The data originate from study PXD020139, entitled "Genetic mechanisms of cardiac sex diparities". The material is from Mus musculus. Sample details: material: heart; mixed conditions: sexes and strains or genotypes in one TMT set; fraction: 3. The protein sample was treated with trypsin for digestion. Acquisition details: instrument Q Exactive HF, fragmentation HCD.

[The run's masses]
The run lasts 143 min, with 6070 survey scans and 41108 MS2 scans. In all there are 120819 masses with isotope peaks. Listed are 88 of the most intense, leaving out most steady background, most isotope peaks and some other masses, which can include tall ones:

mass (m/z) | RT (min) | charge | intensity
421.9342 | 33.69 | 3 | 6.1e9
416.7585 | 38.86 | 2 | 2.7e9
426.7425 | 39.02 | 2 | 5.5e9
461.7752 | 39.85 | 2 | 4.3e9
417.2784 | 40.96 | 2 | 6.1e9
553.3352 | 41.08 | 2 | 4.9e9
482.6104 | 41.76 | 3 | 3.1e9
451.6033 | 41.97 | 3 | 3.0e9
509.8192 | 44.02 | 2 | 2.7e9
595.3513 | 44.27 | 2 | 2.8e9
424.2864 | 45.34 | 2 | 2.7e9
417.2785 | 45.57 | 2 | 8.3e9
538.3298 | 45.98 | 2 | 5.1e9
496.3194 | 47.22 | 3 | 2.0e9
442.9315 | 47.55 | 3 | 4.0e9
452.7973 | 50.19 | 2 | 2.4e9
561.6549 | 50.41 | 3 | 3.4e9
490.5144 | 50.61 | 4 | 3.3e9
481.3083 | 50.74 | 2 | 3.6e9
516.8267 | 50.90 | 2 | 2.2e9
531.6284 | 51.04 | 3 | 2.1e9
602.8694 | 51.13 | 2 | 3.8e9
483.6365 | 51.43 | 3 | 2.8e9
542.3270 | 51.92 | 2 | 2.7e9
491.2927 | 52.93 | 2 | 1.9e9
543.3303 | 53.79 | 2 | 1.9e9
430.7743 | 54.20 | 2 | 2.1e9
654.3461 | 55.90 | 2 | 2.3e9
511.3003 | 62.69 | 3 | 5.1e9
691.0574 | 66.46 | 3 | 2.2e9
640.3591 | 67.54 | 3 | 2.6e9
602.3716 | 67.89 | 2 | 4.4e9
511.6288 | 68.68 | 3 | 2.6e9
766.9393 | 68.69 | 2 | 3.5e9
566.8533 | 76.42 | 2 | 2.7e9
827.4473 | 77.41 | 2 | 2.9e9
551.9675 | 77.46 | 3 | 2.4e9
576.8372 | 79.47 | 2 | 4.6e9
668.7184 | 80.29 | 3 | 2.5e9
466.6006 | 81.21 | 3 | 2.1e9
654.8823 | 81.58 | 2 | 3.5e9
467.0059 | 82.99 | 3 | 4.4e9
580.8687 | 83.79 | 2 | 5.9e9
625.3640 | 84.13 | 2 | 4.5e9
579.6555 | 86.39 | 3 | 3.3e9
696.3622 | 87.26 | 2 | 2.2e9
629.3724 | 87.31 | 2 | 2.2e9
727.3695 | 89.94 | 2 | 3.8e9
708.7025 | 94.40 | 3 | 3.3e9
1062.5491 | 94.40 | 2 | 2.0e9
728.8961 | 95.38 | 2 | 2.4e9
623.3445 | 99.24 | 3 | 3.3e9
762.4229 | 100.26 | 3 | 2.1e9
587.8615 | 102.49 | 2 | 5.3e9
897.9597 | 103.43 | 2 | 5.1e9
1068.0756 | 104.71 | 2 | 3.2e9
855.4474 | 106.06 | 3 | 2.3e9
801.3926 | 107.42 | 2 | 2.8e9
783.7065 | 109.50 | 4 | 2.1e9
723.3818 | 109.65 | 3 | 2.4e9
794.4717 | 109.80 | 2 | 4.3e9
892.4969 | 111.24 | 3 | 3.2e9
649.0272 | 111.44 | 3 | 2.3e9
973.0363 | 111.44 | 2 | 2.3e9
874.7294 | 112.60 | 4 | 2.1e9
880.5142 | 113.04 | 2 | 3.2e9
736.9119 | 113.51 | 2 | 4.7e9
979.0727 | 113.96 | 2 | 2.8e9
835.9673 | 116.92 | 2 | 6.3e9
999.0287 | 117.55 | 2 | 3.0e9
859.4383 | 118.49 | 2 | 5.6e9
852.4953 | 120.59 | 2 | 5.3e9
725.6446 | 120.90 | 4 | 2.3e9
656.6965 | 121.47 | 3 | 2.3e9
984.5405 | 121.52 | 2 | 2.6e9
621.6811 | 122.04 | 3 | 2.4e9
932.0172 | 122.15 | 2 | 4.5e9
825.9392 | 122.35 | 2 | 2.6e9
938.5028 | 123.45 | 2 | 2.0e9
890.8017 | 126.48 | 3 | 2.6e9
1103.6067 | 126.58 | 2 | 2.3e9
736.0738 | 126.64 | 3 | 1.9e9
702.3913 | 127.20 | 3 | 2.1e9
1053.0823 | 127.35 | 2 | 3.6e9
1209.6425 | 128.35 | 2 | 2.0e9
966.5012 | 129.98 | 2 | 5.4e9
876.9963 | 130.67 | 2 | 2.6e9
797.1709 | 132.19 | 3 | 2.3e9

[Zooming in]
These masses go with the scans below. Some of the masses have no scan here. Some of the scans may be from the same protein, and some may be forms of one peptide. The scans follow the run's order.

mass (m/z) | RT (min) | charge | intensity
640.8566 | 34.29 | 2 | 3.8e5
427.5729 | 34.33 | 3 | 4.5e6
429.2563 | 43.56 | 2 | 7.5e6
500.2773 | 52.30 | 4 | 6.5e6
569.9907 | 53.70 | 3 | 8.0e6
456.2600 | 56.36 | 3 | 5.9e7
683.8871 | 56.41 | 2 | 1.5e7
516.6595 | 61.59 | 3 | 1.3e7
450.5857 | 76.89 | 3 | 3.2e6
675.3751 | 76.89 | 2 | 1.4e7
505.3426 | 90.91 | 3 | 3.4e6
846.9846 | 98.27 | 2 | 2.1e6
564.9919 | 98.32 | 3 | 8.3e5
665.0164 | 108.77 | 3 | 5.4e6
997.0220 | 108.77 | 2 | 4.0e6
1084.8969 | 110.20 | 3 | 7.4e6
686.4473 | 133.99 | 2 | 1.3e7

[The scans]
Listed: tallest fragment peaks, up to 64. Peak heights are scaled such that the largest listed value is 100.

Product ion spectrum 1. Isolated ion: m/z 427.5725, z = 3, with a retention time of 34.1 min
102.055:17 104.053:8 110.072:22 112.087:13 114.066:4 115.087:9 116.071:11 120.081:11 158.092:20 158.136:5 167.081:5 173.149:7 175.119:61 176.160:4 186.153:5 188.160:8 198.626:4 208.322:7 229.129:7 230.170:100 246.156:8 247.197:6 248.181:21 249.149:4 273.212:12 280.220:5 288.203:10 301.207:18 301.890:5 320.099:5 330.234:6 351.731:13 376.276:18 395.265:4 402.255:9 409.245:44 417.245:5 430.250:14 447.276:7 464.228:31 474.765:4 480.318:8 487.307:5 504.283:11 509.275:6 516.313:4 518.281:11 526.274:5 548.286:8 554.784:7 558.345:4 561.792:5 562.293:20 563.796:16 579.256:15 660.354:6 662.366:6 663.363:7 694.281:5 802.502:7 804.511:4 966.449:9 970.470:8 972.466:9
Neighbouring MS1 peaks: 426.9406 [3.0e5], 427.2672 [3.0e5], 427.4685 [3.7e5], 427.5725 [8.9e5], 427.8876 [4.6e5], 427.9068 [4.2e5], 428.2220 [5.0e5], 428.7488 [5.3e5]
Marked peaks: 175.119 is y1, 246.156 is y2, 464.228 is y4, 579.256 is y5, 694.281 is y6, 351.731 is b2++, 409.245 is b3++, 474.765 is b4++, 518.281 is b5++, 158.092 is y1-NH3, 229.129 is y2-NH3, 509.275 is b5-H2O++, 104.053 is immonium M, 112.087 is immonium R-NH3, 230.170 is tag ion
Proposed sequence: [+229.1629]-K[+229.1629]DDMSAR
Assignment confidence: 99%
Protein: LIM and calponin homology domains-containing protein 1 (Limch1, Q3UH68)

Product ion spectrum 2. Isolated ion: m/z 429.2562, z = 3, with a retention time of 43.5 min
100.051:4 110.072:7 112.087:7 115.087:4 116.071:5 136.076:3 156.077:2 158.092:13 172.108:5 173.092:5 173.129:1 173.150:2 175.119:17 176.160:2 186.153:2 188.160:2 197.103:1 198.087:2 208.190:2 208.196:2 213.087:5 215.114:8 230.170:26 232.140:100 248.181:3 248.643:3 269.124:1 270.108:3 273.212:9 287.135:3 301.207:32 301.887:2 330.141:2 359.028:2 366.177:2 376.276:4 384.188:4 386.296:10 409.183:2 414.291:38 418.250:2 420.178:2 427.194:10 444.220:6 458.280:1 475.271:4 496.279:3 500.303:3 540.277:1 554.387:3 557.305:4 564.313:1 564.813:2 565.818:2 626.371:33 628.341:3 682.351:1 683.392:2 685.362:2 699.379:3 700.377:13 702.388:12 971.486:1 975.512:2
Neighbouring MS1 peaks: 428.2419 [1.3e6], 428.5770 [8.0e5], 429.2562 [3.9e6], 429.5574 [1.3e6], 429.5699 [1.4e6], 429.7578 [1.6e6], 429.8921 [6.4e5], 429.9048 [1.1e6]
Marked peaks: -
Proposed sequence: unknown

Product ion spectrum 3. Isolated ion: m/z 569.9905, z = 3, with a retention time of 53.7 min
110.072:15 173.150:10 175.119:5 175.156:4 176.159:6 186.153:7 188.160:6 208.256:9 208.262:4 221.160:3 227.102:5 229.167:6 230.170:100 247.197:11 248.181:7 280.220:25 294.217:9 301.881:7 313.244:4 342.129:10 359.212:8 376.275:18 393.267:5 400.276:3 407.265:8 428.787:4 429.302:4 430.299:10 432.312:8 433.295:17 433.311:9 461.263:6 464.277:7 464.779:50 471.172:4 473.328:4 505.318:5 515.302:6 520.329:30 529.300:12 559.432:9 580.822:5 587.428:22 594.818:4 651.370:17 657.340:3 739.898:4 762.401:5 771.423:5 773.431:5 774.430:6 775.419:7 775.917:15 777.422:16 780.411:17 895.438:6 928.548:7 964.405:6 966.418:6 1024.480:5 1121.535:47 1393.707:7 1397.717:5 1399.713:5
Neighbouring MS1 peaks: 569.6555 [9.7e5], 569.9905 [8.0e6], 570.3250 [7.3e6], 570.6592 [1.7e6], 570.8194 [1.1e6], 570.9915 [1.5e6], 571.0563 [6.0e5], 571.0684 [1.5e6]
Marked peaks: 376.275 is y1, 433.295 is y2, 520.329 is y3, 651.370 is y4, 780.411 is y5, 895.438 is y6, 1024.480 is y7, 1121.535 is y8, 587.428 is b1, 294.217 is b1++, 407.265 is b3++, 928.548 is b4, 464.779 is b4++, 529.300 is b5++, 594.818 is b6++, 762.401 is y5-H2O, 559.432 is a1, 227.102 is int PE, 342.129 is int PED, 471.172 is int PEDE, 230.170 is tag ion
Proposed sequence: [+229.1629]-K[+229.1629]PEDEMSGK[+229.1629]
Assignment confidence: 99%
Protein: LIM and calponin homology domains-containing protein 1 (Limch1, Q3UH68)

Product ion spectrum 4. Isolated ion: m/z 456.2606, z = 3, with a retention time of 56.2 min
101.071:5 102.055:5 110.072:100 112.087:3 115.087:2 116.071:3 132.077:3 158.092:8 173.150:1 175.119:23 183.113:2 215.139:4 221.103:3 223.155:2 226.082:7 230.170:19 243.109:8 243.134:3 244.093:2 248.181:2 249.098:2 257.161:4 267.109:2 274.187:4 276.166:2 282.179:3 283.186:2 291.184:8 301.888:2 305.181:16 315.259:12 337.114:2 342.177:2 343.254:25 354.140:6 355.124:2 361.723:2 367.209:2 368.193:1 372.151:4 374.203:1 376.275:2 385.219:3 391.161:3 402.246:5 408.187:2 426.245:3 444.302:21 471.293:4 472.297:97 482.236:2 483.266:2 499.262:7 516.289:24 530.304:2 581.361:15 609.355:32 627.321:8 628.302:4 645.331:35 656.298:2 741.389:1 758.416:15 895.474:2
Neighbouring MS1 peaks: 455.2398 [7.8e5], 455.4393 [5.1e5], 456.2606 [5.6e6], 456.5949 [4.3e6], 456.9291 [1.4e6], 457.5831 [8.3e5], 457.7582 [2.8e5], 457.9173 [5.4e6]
Marked peaks: 175.119 is y1, 274.187 is y2, 402.246 is y3, 516.289 is y4, 645.331 is y5, 758.416 is y6, 895.474 is y7, 342.177 is y8+++, 343.254 is b1, 472.297 is b2, 609.355 is b3, 305.181 is b3++, 361.723 is b4++, 426.245 is b5++, 483.266 is b6++, 158.092 is y1-NH3, 257.161 is y2-NH3, 385.219 is y3-NH3, 499.262 is y4-NH3, 627.321 is y5-H2O, 628.302 is y5-NH3, 741.389 is y6-NH3, 315.259 is a1, 444.302 is a2, 581.361 is a3, 215.139 is int LE-CO, 226.082 is int EN-H2O, 243.109 is int NQ, 243.134 is int LE, 244.093 is int EN, 249.098 is int EH-H2O, 267.109 is int EH, 354.140 is int ENQ-H2O, 372.151 is int ENQ, 101.071 is immonium Q, 102.055 is immonium E, 110.072 is immonium H, 112.087 is immonium R-NH3, 230.170 is tag ion
Proposed sequence: [+229.1629]-LEHLENQVR
Assignment confidence: 99%
Protein: BRI3-binding protein (Bri3bp, Q8BXV2)

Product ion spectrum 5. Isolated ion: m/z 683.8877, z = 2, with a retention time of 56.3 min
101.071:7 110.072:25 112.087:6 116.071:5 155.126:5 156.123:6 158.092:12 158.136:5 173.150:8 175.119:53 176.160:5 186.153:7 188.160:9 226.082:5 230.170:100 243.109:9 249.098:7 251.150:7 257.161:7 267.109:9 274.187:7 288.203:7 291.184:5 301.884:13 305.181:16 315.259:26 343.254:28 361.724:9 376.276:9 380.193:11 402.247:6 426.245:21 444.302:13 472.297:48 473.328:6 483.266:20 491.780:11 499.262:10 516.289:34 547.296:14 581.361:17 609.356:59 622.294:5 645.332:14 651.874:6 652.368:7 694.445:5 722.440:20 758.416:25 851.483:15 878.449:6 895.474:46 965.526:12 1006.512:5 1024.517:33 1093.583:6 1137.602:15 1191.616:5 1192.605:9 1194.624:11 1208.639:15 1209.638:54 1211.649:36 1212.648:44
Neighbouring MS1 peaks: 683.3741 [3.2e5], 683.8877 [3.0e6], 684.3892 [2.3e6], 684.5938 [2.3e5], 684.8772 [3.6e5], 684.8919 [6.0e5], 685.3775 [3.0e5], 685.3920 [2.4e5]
The same neutral mass as scan 4, in a different charge state and at about the same time. The peaks in common include scan 4's b6++, y1, y2, y3, y4, y5, y6 and y7.
Marked peaks: 175.119 is y1, 274.187 is y2, 402.247 is y3, 516.289 is y4, 645.332 is y5, 758.416 is y6, 895.474 is y7, 1024.517 is y8, 343.254 is b1, 472.297 is b2, 609.356 is b3, 722.440 is b4, 361.724 is b4++, 851.483 is b5, 426.245 is b5++, 965.526 is b6, 483.266 is b6++, 1093.583 is b7, 547.296 is b7++, 158.092 is y1-NH3, 257.161 is y2-NH3, 499.262 is y4-NH3, 878.449 is y7-NH3, 1006.512 is y8-H2O, 315.259 is a1, 444.302 is a2, 581.361 is a3, 694.445 is a4, 243.109 is int NQ, 249.098 is int EH-H2O, 251.150 is int HL, 267.109 is int EH, 380.193 is int EHL, 101.071 is immonium Q, 110.072 is immonium H, 112.087 is immonium R-NH3, 230.170 is tag ion
Proposed sequence: [+229.1629]-LEHLENQVR
Assignment confidence: 99%
Protein: BRI3-binding protein (Bri3bp, Q8BXV2)

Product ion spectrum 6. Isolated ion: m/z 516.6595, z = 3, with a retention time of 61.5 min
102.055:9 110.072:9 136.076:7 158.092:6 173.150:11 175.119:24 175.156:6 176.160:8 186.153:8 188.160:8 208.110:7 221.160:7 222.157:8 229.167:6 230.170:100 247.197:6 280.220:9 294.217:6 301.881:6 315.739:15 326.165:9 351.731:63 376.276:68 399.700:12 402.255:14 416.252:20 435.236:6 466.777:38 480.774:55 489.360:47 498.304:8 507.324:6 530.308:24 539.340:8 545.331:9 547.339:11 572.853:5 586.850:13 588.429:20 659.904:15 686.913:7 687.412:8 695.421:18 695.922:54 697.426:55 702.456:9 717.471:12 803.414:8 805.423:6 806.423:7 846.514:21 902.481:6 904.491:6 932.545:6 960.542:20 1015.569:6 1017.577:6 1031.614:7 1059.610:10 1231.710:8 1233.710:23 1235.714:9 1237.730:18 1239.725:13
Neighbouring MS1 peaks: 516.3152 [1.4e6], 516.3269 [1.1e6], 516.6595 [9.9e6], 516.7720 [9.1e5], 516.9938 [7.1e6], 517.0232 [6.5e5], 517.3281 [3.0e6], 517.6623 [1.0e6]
Marked peaks: 376.276 is y1, 489.360 is y2, 588.429 is y3, 717.471 is y4, 846.514 is y5, 294.217 is b1++, 702.456 is b2, 351.731 is b2++, 416.252 is b3++, 960.542 is b4, 480.774 is b4++, 1059.610 is b5, 530.308 is b5++, 586.850 is b6++, 932.545 is a4, 1031.614 is a5, 102.055 is immonium E, 230.170 is tag ion
Proposed sequence: [+229.1629]-K[+229.1629]DEEVLK[+229.1629]
Assignment confidence: 99%
Protein: Spliceosome RNA helicase Ddx39b (Ddx39b, Q9Z1N5)

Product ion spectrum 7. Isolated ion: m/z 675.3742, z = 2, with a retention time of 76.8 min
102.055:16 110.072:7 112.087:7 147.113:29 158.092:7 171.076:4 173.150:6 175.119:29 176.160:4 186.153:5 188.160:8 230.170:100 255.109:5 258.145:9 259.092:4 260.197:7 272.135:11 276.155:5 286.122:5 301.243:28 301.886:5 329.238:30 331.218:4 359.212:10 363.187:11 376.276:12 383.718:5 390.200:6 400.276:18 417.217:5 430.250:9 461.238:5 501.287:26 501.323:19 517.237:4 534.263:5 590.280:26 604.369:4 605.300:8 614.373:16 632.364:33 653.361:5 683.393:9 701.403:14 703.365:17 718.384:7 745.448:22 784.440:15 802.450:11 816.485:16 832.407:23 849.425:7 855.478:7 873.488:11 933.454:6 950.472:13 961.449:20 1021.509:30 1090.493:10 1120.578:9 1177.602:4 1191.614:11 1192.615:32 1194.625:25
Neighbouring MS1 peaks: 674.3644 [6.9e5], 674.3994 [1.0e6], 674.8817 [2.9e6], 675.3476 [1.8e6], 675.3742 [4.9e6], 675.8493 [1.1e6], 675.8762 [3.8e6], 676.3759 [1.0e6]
Marked peaks: 175.119 is y1, 534.263 is y5, 605.300 is y6, 718.384 is y7, 849.425 is y8, 950.472 is y9, 1021.509 is y10, 329.238 is b1, 400.276 is b2, 501.323 is b3, 632.364 is b4, 745.448 is b5, 816.485 is b6, 158.092 is y1-NH3, 272.135 is y2-NH3, 517.237 is y5-NH3, 933.454 is y9-NH3, 301.243 is a1, 604.369 is a4, 417.217 is int ATML, 112.087 is immonium R-NH3, 230.170 is tag ion
Proposed sequence: [+229.1629]-VATMLATGSNR
Assignment confidence: 99%
Protein: Growth hormone-inducible transmembrane protein (Ghitm, Q91VC9)

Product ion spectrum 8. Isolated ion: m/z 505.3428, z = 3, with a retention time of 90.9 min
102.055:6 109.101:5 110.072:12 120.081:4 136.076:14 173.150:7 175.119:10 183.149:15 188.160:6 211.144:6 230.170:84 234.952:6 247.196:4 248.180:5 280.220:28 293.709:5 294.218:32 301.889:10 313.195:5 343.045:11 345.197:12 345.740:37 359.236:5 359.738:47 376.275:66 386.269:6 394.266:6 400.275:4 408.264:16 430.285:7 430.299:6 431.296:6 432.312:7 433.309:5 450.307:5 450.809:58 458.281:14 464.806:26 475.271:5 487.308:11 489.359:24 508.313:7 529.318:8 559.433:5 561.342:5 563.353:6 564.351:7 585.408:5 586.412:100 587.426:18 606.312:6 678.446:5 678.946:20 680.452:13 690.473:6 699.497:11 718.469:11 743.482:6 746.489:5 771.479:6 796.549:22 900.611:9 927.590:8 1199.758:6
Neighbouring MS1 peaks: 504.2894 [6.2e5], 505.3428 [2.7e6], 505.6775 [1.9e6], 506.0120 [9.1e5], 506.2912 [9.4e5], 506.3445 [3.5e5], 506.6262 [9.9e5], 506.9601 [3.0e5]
Marked peaks: 376.275 is y1, 489.359 is y2, 586.412 is y3, 293.709 is y3++, 699.497 is y4, 796.549 is y5, 927.590 is y6, 587.426 is b1, 294.218 is b1++, 718.469 is b2, 359.738 is b2++, 408.264 is b3++, 464.806 is b4++, 559.433 is a1, 690.473 is a2, 183.149 is int PL-CO, 211.144 is int PL, 230.170 is tag ion
Proposed sequence: [+229.1629]-K[+229.1629]MPLPLK[+229.1629]
Assignment confidence: 99%
Protein: Phenylalanine--tRNA ligase beta subunit (Farsb, Q9WUA2)

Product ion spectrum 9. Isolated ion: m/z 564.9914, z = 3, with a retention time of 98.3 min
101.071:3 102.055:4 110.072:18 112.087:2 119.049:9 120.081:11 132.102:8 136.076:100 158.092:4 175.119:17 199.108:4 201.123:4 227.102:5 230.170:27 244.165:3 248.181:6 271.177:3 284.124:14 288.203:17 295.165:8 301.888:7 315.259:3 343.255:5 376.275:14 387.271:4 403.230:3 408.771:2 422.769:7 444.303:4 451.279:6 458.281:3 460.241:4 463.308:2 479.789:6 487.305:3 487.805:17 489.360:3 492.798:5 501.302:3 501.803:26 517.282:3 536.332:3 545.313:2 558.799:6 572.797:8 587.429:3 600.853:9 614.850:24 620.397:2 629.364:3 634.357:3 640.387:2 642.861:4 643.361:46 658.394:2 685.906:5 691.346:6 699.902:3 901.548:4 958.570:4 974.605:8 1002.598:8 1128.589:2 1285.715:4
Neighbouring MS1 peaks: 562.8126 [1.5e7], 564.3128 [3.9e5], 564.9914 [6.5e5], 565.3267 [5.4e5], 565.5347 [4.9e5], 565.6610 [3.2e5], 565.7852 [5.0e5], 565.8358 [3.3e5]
Marked peaks: 132.102 is y1, 295.165 is y2, 587.429 is b1, 422.769 is b3++, 901.548 is b4, 451.279 is b4++, 1002.598 is b5, 501.803 is b5++, 614.850 is b7++, 1285.715 is b8, 643.361 is b8++, 699.902 is b9++, 492.798 is b5-H2O++, 634.357 is b8-H2O++, 974.605 is a5, 199.108 is int TP, 227.102 is int PE, 284.124 is int PEG, 101.071 is immonium Q, 102.055 is immonium E, 136.076 is immonium Y, 230.170 is tag ion
Proposed sequence: [+229.1629]-K[+229.1629]QEGTPEGLYL
Assignment confidence: 99%
Protein: 26S proteasome regulatory subunit 4 (Psmc1, P62192)

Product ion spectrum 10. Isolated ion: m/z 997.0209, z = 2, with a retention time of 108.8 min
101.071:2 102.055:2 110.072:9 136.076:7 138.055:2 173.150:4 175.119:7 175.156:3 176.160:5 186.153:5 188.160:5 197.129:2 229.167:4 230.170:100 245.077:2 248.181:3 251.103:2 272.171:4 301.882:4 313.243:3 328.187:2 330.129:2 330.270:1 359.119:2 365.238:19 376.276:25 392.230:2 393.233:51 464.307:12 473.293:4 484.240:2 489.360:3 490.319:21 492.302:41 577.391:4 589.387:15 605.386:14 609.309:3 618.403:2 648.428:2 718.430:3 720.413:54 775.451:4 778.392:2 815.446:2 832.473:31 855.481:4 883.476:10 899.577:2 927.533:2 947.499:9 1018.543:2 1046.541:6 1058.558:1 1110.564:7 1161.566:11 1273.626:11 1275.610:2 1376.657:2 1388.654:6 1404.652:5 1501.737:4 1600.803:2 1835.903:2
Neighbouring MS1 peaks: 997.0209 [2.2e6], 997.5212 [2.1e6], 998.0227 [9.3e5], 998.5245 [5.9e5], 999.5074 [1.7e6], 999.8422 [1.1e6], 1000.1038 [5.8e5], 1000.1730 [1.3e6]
Marked peaks: 376.276 is y1, 490.319 is y2, 589.387 is y3, 718.430 is y4, 775.451 is y5, 832.473 is y6, 947.499 is y7, 1110.564 is y8, 1273.626 is y9, 1388.654 is y10, 1501.737 is y11, 1600.803 is y12, 393.233 is b1, 492.302 is b2, 605.386 is b3, 720.413 is b4, 883.476 is b5, 1046.541 is b6, 1161.566 is b7, 1275.610 is b9, 1404.652 is b10, 473.293 is y2-NH3, 815.446 is y6-NH3, 365.238 is a1, 464.307 is a2, 577.391 is a3, 855.481 is a5, 1018.543 is a6, 1376.657 is a10, 328.187 is int VID, 359.119 is int DGGE, 102.055 is immonium E, 136.076 is immonium Y, 230.170 is tag ion
Proposed sequence: [+229.1629]-YVIDYYDGGEVNK[+229.1629]
Assignment confidence: 99%
Protein: Holocytochrome c-type synthase (Hccs, P53702)

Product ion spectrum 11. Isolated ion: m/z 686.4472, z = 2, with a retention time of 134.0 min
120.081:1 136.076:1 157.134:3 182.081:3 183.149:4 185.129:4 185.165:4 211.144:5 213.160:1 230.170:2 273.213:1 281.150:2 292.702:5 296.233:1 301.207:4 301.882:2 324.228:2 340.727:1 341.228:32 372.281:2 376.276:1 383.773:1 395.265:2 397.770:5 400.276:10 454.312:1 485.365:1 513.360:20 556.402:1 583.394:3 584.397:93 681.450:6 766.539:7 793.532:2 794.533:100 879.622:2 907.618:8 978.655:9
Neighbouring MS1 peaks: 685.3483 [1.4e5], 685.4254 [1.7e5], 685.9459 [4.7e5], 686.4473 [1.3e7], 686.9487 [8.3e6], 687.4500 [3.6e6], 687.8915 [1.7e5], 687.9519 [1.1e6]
Marked peaks: 182.081 is y1, 281.150 is y2, 301.207 is b1, 400.276 is b2, 513.360 is b3, 584.397 is b4, 681.450 is b5, 794.533 is b6, 907.618 is b7, 978.655 is b8, 273.213 is a1, 372.281 is a2, 485.365 is a3, 556.402 is a4, 766.539 is a6, 879.622 is a7, 157.134 is int LA-CO, 183.149 is int PL-CO, 185.129 is int LA, 185.165 is int VL-CO, 211.144 is int PL, 213.160 is int VL, 324.228 is int PLI, 395.265 is int LAPL, 136.076 is immonium Y, 230.170 is tag ion
Proposed sequence: [+229.1629]-AVLAPLIALVY
Assignment confidence: 99%
Protein: Thioredoxin-related transmembrane protein 2 (Tmx2, Q9D710)

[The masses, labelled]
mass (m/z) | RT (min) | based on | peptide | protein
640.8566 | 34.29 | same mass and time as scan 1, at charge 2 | [+229.1629]-K[+229.1629]DDMSAR | Limch1
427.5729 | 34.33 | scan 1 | [+229.1629]-K[+229.1629]DDMSAR | Limch1
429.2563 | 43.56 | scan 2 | unassigned | -
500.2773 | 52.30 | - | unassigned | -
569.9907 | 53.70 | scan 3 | [+229.1629]-K[+229.1629]PEDEMSGK[+229.1629] | Limch1
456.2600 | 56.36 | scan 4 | [+229.1629]-LEHLENQVR | Bri3bp
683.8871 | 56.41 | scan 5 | [+229.1629]-LEHLENQVR | Bri3bp
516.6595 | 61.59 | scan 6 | [+229.1629]-K[+229.1629]DEEVLK[+229.1629] | Ddx39b
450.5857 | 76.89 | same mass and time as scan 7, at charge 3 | [+229.1629]-VATMLATGSNR | Ghitm
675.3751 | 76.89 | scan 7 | [+229.1629]-VATMLATGSNR | Ghitm
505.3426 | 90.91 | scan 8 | [+229.1629]-K[+229.1629]MPLPLK[+229.1629] | Farsb
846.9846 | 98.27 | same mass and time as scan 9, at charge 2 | [+229.1629]-K[+229.1629]QEGTPEGLYL | Psmc1
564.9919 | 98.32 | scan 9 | [+229.1629]-K[+229.1629]QEGTPEGLYL | Psmc1
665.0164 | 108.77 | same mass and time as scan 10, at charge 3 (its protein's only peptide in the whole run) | [+229.1629]-YVIDYYDGGEVNK[+229.1629] | Hccs (rests on one peptide)
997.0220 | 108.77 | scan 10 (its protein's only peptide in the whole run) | [+229.1629]-YVIDYYDGGEVNK[+229.1629] | Hccs (rests on one peptide)
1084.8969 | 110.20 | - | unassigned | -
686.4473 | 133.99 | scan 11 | [+229.1629]-AVLAPLIALVY | Tmx2

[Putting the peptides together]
- Scans 1 and 3: 2 peptides of LIM and calponin homology domains-containing protein 1 (Limch1, Q3UH68). These scans cover residues 247-253 and 697-705 of its 1057 residues.